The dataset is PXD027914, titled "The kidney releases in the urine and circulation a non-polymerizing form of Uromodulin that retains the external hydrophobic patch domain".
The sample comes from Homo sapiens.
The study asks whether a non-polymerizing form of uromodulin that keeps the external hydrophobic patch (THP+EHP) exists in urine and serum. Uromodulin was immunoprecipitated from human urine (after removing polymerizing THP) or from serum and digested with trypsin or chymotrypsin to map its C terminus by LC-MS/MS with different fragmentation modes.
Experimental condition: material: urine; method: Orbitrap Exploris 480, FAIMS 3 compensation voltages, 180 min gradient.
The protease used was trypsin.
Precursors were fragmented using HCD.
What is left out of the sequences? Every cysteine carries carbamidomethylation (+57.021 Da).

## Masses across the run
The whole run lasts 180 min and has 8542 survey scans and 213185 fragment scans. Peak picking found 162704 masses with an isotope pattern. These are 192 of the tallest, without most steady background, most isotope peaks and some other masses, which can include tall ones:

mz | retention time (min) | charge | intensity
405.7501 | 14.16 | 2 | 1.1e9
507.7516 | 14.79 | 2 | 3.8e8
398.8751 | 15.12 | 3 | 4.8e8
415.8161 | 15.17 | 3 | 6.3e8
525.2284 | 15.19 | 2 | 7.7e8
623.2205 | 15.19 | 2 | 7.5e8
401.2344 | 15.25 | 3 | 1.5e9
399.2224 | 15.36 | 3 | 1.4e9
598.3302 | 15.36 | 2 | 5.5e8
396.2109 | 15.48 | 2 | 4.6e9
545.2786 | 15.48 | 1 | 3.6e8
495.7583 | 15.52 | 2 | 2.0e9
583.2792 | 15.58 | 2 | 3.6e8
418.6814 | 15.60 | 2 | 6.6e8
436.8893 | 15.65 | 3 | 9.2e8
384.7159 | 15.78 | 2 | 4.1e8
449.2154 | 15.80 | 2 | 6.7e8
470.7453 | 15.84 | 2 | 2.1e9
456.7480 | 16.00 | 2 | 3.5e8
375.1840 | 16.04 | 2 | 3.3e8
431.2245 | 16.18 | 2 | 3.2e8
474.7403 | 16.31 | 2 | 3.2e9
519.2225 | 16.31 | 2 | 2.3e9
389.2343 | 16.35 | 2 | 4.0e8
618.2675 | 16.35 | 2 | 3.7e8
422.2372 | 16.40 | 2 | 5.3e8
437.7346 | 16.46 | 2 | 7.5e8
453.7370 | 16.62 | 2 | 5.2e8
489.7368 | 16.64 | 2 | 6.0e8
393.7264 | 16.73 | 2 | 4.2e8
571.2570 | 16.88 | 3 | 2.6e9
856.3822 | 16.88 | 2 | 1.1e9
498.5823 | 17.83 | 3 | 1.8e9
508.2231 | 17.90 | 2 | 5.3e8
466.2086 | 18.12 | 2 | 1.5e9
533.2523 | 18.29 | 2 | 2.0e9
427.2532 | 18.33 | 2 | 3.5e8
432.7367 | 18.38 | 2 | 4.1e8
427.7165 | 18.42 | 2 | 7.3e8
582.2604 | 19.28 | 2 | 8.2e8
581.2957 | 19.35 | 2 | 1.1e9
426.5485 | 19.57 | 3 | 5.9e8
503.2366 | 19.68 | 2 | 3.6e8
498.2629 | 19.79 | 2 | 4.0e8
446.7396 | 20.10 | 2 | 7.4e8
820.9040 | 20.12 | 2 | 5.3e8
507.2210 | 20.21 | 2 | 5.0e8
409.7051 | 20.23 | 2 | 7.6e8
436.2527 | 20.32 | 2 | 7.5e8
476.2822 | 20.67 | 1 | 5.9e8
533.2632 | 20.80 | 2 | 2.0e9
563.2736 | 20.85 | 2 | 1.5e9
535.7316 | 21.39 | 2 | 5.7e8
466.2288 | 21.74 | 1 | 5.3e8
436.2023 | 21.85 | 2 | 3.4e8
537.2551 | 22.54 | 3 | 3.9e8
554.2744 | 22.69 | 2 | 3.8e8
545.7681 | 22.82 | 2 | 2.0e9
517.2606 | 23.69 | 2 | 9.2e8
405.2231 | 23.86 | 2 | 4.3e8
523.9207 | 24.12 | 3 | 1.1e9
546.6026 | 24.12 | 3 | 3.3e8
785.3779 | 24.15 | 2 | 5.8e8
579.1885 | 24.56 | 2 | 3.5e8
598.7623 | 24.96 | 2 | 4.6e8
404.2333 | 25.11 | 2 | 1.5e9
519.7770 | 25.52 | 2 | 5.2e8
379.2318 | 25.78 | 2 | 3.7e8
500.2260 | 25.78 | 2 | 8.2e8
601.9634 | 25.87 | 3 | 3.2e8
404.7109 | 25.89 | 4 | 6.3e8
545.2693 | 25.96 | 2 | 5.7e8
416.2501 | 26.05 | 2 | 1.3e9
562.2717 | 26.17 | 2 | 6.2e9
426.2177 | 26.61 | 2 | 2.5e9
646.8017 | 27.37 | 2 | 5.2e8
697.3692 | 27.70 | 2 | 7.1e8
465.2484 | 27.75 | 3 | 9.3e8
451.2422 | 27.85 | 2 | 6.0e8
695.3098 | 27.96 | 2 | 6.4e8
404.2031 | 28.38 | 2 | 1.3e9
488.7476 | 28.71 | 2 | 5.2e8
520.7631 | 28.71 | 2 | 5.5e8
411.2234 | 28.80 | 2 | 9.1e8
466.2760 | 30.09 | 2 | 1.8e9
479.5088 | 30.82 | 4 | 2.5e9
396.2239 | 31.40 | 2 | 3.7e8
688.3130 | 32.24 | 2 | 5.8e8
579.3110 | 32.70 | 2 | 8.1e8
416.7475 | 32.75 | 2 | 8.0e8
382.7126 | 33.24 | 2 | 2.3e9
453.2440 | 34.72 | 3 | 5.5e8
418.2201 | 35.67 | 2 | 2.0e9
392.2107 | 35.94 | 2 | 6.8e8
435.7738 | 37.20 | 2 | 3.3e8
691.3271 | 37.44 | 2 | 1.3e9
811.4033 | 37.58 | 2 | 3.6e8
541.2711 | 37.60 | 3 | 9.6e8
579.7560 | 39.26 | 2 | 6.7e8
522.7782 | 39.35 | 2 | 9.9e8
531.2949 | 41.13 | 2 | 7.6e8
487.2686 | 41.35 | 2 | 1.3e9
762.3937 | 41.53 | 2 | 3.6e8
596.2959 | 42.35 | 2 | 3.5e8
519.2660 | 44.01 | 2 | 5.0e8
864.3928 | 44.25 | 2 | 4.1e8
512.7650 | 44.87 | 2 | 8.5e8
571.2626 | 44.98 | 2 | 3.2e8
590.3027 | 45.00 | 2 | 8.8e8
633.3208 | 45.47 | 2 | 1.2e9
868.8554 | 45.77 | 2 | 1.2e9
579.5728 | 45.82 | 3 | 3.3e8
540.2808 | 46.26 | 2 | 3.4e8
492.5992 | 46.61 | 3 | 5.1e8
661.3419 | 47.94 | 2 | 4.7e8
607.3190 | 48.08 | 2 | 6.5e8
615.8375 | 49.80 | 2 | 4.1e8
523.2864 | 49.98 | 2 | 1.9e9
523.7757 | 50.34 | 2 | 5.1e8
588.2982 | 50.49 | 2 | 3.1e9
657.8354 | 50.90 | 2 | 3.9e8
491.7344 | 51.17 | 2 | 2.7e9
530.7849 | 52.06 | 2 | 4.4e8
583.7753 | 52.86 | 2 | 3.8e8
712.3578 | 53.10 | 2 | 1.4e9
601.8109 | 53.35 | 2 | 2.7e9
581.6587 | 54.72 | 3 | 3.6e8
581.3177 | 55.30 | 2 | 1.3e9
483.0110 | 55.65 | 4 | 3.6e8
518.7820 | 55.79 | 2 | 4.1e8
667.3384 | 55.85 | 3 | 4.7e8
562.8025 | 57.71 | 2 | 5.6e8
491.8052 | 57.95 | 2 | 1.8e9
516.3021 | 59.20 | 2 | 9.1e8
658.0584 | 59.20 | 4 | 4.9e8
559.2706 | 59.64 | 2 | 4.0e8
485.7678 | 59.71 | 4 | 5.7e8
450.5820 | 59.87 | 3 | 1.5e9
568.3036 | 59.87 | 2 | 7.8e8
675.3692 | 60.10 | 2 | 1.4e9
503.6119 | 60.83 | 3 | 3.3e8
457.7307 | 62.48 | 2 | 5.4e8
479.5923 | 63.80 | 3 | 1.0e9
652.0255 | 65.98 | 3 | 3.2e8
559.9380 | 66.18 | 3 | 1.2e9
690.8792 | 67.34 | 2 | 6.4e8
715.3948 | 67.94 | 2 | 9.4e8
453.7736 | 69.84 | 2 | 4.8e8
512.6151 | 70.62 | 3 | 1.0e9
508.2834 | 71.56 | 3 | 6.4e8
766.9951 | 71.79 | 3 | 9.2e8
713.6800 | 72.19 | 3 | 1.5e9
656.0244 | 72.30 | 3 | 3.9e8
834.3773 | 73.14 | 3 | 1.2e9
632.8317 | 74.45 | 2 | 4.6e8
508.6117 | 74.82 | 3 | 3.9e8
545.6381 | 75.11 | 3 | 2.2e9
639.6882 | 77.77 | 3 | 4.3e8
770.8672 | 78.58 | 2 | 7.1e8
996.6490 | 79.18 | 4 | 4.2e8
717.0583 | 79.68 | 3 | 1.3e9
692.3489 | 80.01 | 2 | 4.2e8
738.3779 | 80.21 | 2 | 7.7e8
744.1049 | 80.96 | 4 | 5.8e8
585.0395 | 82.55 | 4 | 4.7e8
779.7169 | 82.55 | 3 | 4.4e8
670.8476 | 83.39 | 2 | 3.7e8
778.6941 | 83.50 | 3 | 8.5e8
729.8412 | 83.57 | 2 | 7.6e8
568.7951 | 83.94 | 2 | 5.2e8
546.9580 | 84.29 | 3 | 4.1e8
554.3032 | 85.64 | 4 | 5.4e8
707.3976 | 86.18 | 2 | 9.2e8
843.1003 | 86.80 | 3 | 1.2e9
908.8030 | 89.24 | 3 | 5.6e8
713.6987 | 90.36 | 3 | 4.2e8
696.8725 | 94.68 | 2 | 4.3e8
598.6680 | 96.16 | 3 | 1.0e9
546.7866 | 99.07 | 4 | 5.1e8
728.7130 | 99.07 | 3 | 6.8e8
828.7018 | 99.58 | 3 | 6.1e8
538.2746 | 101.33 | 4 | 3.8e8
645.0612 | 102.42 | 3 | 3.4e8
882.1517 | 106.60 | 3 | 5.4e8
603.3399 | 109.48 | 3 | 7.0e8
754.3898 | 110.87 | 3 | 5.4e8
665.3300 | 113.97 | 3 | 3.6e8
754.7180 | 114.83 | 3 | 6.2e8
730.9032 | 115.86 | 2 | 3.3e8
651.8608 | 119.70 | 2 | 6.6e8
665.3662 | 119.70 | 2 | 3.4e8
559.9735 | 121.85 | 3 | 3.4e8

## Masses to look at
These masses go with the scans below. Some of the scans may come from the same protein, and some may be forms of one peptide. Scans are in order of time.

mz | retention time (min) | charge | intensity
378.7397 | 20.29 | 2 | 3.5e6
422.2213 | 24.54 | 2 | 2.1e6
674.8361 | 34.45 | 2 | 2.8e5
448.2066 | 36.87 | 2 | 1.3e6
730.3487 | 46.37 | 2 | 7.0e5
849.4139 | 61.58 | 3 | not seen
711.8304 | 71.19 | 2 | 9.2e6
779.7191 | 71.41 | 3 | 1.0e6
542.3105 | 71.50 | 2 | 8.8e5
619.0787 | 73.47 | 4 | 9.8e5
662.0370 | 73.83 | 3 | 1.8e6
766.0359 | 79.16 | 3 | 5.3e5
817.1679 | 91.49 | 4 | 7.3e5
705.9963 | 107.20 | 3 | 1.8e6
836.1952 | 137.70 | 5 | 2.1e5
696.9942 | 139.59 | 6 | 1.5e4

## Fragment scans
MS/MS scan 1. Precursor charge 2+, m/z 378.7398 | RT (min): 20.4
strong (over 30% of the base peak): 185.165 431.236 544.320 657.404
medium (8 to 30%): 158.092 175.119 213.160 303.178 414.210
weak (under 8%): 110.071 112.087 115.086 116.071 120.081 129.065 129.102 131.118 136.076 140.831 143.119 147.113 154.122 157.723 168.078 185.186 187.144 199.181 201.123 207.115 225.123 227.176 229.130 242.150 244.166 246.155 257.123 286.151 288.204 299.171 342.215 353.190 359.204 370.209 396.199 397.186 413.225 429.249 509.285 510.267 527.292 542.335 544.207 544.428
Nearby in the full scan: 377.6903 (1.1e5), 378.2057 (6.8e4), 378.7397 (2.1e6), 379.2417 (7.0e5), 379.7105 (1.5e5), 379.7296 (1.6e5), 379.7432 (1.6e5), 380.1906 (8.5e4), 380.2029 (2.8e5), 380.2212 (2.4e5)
Likeliest peptide: VLLQGAR (0.99)
Annotated peaks: 544.32 [y5] | 185.17 [a2] | 431.24 [y4] | 657.40 [y6] | 213.16 [b2] | 303.18 [y3] | 175.12 [y1] | 414.21 [y4-NH3] | 158.09 [y1-NH3] | 199.18 [int LL-CO] | 286.15 [y3-NH3] | 242.15 [int LQ] | 413.23 [y4-H2O] | 527.29 [y5-NH3] | 299.17 [int LQG] | 370.21 [int LQGA] | 227.18 [int LL] | 229.13 [y2-NH3] | 257.12 [int QGA] | 246.16 [y2] | 112.09 [imm R-NH3] | 129.07 [int GA]

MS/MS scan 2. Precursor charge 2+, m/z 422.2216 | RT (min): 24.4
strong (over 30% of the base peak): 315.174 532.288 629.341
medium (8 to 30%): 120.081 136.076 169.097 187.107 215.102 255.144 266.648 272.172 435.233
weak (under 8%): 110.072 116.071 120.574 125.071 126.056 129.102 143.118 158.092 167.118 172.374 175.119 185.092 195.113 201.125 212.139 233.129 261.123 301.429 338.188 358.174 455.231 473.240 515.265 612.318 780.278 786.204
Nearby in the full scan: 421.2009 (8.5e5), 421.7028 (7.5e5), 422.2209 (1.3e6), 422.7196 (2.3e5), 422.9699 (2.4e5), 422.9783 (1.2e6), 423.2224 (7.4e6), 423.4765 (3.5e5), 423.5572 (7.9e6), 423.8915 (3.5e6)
Likeliest peptide: VDPPYPR (0.99)
Annotated peaks: 532.29 [y4] | 629.34 [y5] | 315.17 [y5 2+] | 266.65 [y4 2+] | 187.11 [a2] | 272.17 [y2] | 435.23 [y3] | 255.14 [y2-NH3] | 215.10 [b2] | 136.08 [imm Y] | 175.12 [y1] | 612.32 [y5-NH3] | 261.12 [int PY] | 233.13 [int PY-CO] | 358.17 [int PPY] | 195.11 [int PP] | 158.09 [y1-NH3] | 515.27 [y4-NH3] | 455.23 [int PPYP] | 167.12 [int PP-CO]

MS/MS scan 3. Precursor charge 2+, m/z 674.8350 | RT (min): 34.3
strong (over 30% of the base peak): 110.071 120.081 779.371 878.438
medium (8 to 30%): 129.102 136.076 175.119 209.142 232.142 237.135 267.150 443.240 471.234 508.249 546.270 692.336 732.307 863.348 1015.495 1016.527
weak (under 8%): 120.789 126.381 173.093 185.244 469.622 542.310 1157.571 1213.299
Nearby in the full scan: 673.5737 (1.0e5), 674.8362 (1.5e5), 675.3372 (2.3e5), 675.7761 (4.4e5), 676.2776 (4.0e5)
Likeliest peptide: YGLHVSPAYEGR (0.99)
Annotated peaks: 779.37 [y7] | 110.07 [imm H] | 878.44 [y8] | 692.34 [y6] | 175.12 [y1] | 443.24 [a4] | 471.23 [b4] | 136.08 [imm Y] | 237.14 [int HV] | 232.14 [y2] | 508.25 [y9 2+] | 1015.50 [y9] | 209.14 [int HV-CO]

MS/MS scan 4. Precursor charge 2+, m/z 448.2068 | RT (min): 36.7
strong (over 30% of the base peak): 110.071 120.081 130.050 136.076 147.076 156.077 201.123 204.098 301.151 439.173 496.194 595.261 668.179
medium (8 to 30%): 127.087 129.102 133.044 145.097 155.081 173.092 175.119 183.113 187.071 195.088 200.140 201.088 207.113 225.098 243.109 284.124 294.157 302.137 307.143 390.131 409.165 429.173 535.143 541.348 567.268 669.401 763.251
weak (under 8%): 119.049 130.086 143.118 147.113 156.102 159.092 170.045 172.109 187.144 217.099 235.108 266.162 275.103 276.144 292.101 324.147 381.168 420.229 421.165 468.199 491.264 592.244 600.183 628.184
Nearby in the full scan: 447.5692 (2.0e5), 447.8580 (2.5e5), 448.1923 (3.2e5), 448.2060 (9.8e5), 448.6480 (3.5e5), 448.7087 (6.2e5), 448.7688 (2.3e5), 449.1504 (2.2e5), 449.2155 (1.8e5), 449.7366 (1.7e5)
Likeliest peptide: DWHGVPGQ (0.98)
Annotated peaks: 496.19 [b4] | 110.07 [imm H] | 147.08 [y1] | 130.05 [y1-NH3] | 301.15 [y3] | 595.26 [b5] | 204.10 [y2] | 439.17 [b3] | 567.27 [a5] | 187.07 [y2-NH3] | 284.12 [y3-NH3] | 294.16 [int HGV] | 159.09 [imm W] | 381.17 [int WHG] | 468.20 [a4] | 421.17 [b3-H2O]

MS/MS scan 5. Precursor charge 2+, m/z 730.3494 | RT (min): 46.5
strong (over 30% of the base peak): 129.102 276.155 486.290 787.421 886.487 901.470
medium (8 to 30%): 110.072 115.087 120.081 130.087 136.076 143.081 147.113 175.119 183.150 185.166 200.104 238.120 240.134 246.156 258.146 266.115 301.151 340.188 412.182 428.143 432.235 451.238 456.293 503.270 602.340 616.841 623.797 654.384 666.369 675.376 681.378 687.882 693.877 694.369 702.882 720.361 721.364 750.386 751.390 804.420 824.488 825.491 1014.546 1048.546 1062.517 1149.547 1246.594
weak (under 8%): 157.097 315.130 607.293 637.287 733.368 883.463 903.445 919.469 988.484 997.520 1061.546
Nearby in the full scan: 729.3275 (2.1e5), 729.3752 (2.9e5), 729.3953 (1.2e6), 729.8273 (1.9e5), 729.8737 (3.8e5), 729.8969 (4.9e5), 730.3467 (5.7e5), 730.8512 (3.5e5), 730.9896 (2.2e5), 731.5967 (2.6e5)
Likeliest peptide: GDSGEQVGQVAWAR (0.99)
Annotated peaks: 787.42 [y7] | 886.49 [y8] | 1014.55 [y9] | 175.12 [y1] | 503.27 [y4] | 602.34 [y5] | 246.16 [y2] | 428.14 [b5-H2O] | 432.24 [y3] | 997.52 [y9-NH3] | 315.13 [int GEQ]

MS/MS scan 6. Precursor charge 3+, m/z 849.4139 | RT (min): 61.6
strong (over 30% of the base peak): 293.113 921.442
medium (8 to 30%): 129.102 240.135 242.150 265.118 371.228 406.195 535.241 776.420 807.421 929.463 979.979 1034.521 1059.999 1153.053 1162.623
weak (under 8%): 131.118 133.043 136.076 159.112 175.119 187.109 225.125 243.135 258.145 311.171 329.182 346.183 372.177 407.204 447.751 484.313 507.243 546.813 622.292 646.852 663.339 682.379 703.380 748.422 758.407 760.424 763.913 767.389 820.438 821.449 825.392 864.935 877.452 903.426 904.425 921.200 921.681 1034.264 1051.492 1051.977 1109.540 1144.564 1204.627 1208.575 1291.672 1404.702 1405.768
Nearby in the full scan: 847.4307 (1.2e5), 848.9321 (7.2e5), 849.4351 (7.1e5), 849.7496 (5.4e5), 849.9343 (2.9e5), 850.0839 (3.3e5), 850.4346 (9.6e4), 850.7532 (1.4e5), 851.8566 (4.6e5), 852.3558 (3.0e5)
Likeliest peptide: LQSVCTEDSYAAEVVGPPRPASGR (0.99)
Annotated peaks: 1153.05 [y22 2+] | 1060.00 [y20 2+] | 807.42 [y16 2+] | 979.98 [y19 2+] | 242.15 [b2] | 929.46 [y18 2+] | 136.08 [imm Y] | 1109.54 [y21 2+] | 864.94 [y17 2+] | 311.17 [b3-H2O] | 877.45 [y9-NH3] | 329.18 [b3] | 1051.49 [y20-NH3 2+] | 682.38 [y14 2+] | 225.13 [b2-NH3] | 133.04 [imm C(cam)] | 447.75 [y9 2+] | 763.91 [y15 2+] | 646.85 [y13 2+] | 1208.58 [y23-NH3 2+] | 175.12 [y1] | 546.81 [y11 2+] | 1204.63 [y12-NH3] | 820.44 [y8-NH3]

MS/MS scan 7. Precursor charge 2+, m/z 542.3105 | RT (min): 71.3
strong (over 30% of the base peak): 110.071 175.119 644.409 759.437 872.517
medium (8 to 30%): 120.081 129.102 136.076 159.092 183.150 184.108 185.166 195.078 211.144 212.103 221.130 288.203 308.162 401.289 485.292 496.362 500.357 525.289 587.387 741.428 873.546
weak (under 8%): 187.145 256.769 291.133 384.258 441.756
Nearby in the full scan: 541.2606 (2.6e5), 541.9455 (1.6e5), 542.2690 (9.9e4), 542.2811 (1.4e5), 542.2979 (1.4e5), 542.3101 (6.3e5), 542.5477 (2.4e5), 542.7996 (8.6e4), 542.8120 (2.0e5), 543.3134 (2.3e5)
Likeliest peptide: NPLDGSVLLR (0.99)
Annotated peaks: 759.44 [y7] | 644.41 [y6] | 872.52 [y8] | 175.12 [y1] | 183.15 [int PL-CO] | 500.36 [y4] | 308.16 [b3-NH3] | 401.29 [y3] | 212.10 [b2] | 741.43 [y7-H2O] | 587.39 [y5] | 195.08 [b2-NH3] | 184.11 [a2] | 288.20 [y2] | 211.14 [int PL] | 485.29 [y9 2+] | 384.26 [y3-NH3]

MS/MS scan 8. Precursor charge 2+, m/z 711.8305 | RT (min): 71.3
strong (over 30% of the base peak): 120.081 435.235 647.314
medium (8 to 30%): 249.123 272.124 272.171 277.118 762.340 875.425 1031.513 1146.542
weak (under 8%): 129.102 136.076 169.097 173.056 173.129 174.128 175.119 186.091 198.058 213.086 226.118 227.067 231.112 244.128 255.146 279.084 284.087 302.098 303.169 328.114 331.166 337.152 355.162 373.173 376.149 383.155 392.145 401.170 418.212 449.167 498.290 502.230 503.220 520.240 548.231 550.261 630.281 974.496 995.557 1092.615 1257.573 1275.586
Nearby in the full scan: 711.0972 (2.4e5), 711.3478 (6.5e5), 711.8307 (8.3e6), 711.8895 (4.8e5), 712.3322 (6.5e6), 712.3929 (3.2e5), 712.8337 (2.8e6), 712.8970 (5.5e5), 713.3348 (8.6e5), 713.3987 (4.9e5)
Likeliest peptide: FEDGVLDPDYPR (0.99)
Annotated peaks: 647.31 [y5] | 120.08 [imm F] | 435.24 [y3] | 249.12 [a2] | 875.43 [y7] | 1146.54 [y10] | 277.12 [b2] | 762.34 [y6] | 1031.51 [y9] | 272.17 [y2] | 272.12 [int DGV] | 520.24 [a5] | 392.15 [b3] | 255.15 [y2-NH3] | 449.17 [b4] | 175.12 [y1] | 302.10 [int EDG] | 974.50 [y8] | 213.09 [int DP] | 401.17 [int EDGV] | 418.21 [y3-NH3] | 1275.59 [y11] | 548.23 [b5] | 550.26 [y4] | 136.08 [imm Y] | 173.06 [int DG] | 376.15 [int PDY] | 284.09 [int EDG-H2O] | 1257.57 [y11-H2O] | 328.11 [int DPD]

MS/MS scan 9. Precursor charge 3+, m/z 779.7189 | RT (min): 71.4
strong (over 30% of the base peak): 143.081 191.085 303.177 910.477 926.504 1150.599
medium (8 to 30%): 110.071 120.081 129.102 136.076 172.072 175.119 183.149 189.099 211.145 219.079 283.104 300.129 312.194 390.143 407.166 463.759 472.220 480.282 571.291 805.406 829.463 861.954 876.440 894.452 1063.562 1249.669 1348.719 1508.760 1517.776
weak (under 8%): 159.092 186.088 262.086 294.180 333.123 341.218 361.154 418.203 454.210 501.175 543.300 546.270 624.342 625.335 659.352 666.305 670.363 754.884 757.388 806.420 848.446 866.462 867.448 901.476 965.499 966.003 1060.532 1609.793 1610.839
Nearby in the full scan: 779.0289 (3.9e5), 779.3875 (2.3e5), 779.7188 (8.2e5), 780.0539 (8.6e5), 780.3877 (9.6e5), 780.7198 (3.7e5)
Likeliest peptide: SMNGQPLTCVVSHPGLLQDQR (0.99)
Annotated peaks: 926.50 [y8] | 910.48 [y16 2+] | 303.18 [y2] | 191.09 [a2] | 1150.60 [y10] | 1249.67 [y11] | 219.08 [b2] | 1063.56 [y9] | 110.07 [imm H] | 172.07 [int NG] | 805.41 [y14 2+] | 300.13 [int NGQ] | 175.12 [y1] | 390.14 [b4] | 183.15 [int PL-CO] | 571.29 [int PLTCV] | 312.19 [int PLT] | 472.22 [int PLTC] | 463.76 [y8 2+] | 211.15 [int PL] | 1348.72 [y12] | 1508.76 [y13] | 829.46 [y7] | 861.95 [y15 2+] | 546.27 [y4] | 670.36 [int PLTCVV] | 1609.79 [y14] | 901.48 [y16-H2O 2+] | 361.15 [int TCV] | 754.88 [y13 2+] | 659.35 [y5] | 966.00 [y17-NH3 2+] | 294.18 [int PLT-H2O] | 333.12 [b3] | 501.18 [b5-NH3] | 625.34 [y11 2+] | 262.09 [int TC] | 186.09 [int GQ] | 418.20 [y3] | 965.50 [y17-H2O 2+]

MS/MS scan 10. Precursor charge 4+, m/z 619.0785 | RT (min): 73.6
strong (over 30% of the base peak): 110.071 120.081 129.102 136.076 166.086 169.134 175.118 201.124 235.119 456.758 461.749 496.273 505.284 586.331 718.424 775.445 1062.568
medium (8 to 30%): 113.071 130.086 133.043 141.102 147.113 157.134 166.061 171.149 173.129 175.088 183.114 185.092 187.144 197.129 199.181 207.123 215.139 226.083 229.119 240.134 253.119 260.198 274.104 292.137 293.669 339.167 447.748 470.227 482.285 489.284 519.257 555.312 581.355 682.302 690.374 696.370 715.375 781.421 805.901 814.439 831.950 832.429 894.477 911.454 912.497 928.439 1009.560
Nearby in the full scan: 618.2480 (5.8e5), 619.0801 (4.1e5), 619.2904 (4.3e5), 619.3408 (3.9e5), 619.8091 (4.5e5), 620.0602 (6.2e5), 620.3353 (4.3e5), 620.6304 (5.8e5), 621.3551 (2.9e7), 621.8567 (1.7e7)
Likeliest peptide: IDPVTGN(+0.98)ITLEEKPAPTDVGLHR (0.90)
Annotated peaks: 110.07 [imm H] | 1062.57 [y10] | 175.12 [y1] | 201.12 [a2] | 482.29 [y4] | 229.12 [b2] | 894.48 [y8] | 831.95 [y15 2+] | 581.36 [y5] | 696.37 [y6] | 447.75 [y8 2+] | 781.42 [y14 2+]

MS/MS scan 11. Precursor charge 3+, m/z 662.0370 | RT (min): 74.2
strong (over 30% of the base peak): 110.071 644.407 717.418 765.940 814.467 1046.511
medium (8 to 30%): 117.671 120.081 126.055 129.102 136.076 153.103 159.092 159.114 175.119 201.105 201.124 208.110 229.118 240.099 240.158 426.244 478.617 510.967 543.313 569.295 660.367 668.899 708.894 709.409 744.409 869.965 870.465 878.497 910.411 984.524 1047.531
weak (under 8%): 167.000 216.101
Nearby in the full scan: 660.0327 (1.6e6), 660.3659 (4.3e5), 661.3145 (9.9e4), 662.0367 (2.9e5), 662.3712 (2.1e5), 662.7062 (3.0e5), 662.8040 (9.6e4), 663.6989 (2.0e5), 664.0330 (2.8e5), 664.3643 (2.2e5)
Likeliest peptide: VEQPPPPRNPLDGSVLLR (0.90)
Annotated peaks: 814.47 [y15 2+] | 765.94 [y14 2+] | 717.42 [y13 2+] | 644.41 [y6] | 229.12 [b2] | 201.12 [a2] | 175.12 [y1] | 878.50 [y16 2+] | 543.31 [y15 3+] | 569.30 [int PLDGSV]

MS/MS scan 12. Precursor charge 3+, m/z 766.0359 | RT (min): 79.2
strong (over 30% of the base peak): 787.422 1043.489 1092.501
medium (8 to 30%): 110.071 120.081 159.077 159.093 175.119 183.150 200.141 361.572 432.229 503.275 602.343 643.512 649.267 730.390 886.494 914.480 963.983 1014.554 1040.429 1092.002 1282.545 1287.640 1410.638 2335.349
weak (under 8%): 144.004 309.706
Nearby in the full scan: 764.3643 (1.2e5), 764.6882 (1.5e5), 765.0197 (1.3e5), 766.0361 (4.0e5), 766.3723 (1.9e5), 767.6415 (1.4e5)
Compared with scan 5, this peptide measures about 836.40 Da heavier. Shared peaks include that scan's y1, y3, y4, y5, y7, y8 and y9.
Likeliest peptide: LPCFYRGDSGEQVGQVAWAR (0.99)
Annotated peaks: 787.42 [y7] | 1043.49 [y18 2+] | 1092.50 [y19 2+ isotope] | 503.28 [y4] | 886.49 [y8] | 175.12 [y1] | 602.34 [y5] | 1014.55 [y9] | 1282.55 [b11] | 1092.00 [y19 2+] | 730.39 [y6] | 120.08 [imm F] | 1287.64 [y12] | 1410.64 [b12] | 183.15 [a2] | 432.23 [y3] | 159.09 [imm W]

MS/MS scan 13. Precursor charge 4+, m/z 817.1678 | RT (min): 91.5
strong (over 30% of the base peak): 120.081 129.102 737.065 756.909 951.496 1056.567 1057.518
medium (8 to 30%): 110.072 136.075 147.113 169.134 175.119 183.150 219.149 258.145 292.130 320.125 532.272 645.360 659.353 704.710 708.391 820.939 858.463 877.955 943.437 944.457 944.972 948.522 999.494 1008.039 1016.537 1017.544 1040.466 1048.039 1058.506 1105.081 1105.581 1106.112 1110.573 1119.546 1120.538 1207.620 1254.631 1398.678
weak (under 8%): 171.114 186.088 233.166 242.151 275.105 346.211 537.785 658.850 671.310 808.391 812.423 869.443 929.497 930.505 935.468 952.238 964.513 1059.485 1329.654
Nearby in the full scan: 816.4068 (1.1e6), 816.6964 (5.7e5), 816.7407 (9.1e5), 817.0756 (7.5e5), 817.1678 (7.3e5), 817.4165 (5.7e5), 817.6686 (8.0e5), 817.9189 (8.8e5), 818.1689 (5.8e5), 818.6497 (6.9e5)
Likeliest peptide: VKLEDENDNPPIFNQPVIELSVSENNRR (0.90)
Annotated peaks: 120.08 [imm F] | 1056.57 [y18 2+] | 756.91 [y13 2+] | 951.50 [y16 2+] | 737.07 [y19 3+] | 877.96 [y15 2+] | 175.12 [y1] | 1105.58 [y19 2+ isotope] | 944.46 [y8-NH3] | 1008.04 [y17 2+] | 943.44 [b8] | 820.94 [y14 2+] | 708.39 [y12 2+] | 659.35 [y11 2+ isotope] | 1048.04 [y18-NH3 2+] | 1105.08 [y19 2+] | 704.71 [y18 3+] | 1398.68 [y24 2+] | 537.79 [y9 2+] | 869.44 [y15-NH3 2+] | 658.85 [y11 2+] | 812.42 [y14-NH3 2+]

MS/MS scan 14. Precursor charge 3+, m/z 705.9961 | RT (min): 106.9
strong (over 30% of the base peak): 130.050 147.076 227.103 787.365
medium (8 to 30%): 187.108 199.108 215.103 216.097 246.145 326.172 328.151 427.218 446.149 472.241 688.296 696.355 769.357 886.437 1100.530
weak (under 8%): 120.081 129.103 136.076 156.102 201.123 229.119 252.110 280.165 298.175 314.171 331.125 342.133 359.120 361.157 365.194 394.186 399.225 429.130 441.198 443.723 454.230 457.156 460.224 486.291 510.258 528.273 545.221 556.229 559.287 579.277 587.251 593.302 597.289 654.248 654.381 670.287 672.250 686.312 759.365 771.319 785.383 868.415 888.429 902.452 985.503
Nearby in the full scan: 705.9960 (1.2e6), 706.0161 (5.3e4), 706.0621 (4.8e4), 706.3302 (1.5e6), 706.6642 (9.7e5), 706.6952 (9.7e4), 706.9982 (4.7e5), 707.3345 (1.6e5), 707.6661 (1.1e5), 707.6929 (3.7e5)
Likeliest peptide: TPEVTCVVVDVSQDDPEVQ (0.99)
Annotated peaks: 147.08 [y1] | 130.05 [y1-NH3] | 227.10 [int PE] | 787.37 [b7] | 886.44 [b8] | 246.15 [y2] | 326.17 [int PEV] | 1100.53 [b10] | 472.24 [y4] | 688.30 [b6] | 199.11 [b2] | 427.22 [b4] | 187.11 [int VS] | 446.15 [int SQDD] | 215.10 [int VD] | 216.10 [int SQ] | 769.36 [b7-H2O] | 328.15 [b3] | 985.50 [b9] | 342.13 [int DPE] | 460.22 [int VTCV] | 457.16 [int DDPE] | 314.17 [int VVD] | 331.13 [int SQD] | 670.29 [b6-H2O] | 359.12 [int QDD] | 229.12 [y2-NH3] | 361.16 [int VTC] | 454.23 [y4-H2O] | 587.25 [int PEVTC] | 441.20 [int DPEV] | 510.26 [b5-H2O] | 201.12 [int VT] | 399.23 [a4]

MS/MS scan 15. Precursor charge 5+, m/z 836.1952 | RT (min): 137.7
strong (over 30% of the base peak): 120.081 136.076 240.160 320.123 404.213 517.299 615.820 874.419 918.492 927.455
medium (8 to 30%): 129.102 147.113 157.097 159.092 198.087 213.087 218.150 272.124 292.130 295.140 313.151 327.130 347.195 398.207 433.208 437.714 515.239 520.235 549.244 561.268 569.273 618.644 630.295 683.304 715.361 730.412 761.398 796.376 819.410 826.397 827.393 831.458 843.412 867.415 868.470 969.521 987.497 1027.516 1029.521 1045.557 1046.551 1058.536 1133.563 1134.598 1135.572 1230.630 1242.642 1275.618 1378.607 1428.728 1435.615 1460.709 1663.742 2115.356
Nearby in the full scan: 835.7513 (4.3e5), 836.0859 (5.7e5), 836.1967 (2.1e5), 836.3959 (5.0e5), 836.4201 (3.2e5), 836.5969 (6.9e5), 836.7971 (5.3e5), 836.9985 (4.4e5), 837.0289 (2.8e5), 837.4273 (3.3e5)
Likeliest peptide: FEDGVLDPDYPRN(+0.98)ISDGFDGIPDNVDAALALPAHSYSGR (0.45); else FEDGVLDPDYPRNISDGFDGIPDNVDAALALPAHSYSGR as its M+1 isotope (0.10); else something else (0.45)
Annotated peaks (top candidate): 120.08 [imm F] | 874.42 [y8] | 320.12 [int DGF] | 927.46 [y18 2+] | 136.08 [imm Y] | 987.50 [y9] | 1058.54 [y10] | 618.64 [y18 3+] | 433.21 [int FDGI] | 327.13 [int PDN] | 437.71 [y8 2+] | 569.27 [y5] | 1428.73 [y14] | 1242.64 [y12] | 272.12 [int DGV]

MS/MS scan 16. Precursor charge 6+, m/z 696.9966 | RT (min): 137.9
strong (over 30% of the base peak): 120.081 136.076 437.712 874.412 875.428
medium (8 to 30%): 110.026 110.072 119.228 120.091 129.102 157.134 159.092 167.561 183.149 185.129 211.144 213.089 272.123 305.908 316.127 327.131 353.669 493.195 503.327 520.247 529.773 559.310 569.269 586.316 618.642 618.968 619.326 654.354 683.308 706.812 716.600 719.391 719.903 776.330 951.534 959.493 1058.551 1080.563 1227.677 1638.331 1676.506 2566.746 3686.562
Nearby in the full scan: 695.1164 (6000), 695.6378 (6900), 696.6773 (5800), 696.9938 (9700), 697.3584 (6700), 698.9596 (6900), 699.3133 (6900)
Likeliest peptide: FEDGVLDPDYPRNISDGFDGIPDN(+0.98)VDAALALPAHSYSGR (0.30); else FEDGVLDPDYPRN(+0.98)ISDGFDGIPDNVDAALALPAHSYSGR (0.30); else something else (0.40)
Annotated peaks (top candidate): 120.08 [imm F] | 874.41 [y8] | 437.71 [y8 2+] | 136.08 [imm Y] | 353.67 [y6 2+] | 213.09 [int DP] | 183.15 [int IP-CO] | 529.77 [y10 2+] | 569.27 [y5] | 110.07 [imm H] | 1058.55 [y10] | 618.97 [y18 3+] | 211.14 [int IP] | 185.13 [int AL] | 586.32 [y11 2+] | 272.12 [int DGV] | 157.13 [int AL-CO]

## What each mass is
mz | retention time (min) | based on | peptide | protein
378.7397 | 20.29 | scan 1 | VLLQGAR | CD14 (or a close relative)
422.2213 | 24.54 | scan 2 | VDPPYPR | VTN
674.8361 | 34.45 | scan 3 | YGLHVSPAYEGR | NECTIN4
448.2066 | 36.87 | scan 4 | DWHGVPGQ | VTN
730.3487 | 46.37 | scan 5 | GDSGEQVGQVAWAR | NECTIN4
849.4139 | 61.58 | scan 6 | LQSVCTEDSYAAEVVGPPRPASGR | ELFN1
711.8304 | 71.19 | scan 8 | FEDGVLDPDYPR | VTN
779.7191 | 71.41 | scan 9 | SMNGQPLTCVVSHPGLLQDQR | NECTIN4
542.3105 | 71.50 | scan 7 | NPLDGSVLLR | NECTIN4
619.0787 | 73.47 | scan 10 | IDPVTGN(+0.98)ITLEEKPAPTDVGLHR | PCDH9
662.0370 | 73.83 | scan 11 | VEQPPPPRNPLDGSVLLR | NECTIN4
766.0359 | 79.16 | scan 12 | LPCFYRGDSGEQVGQVAWAR | NECTIN4
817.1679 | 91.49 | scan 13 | VKLEDENDNPPIFNQPVIELSVSENNRR | PCDH9
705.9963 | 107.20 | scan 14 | TPEVTCVVVDVSQDDPEVQ | -
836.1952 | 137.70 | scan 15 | FEDGVLDPDYPRN(+0.98)ISDGFDGIPDNVDAALALPAHSYSGR (only a guess) | VTN, if the peptide is right
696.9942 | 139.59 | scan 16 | FEDGVLDPDYPRNISDGFDGIPDN(+0.98)VDAALALPAHSYSGR (only a guess) | VTN, if the peptide is right

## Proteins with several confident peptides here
- Scans 2, 4 and 8: 3 peptides of Vitronectin (VTN, P04004). These scans cover residues 230-241, 338-345 and 457-463 of its 478 residues. Scans 15 and 16 may belong here too.
- Scans 3, 5, 7, 9, 11 and 12: 6 peptides of Nectin-4 (NECTIN4, Q96NY8). These scans cover residues 50-69, 86-115 and 215-235 of its 510 residues.
- Scans 10 and 13: 2 peptides of Protocadherin-9 (PCDH9, Q9HC56). These scans cover residues 457-484 and 728-750 of its 1237 residues.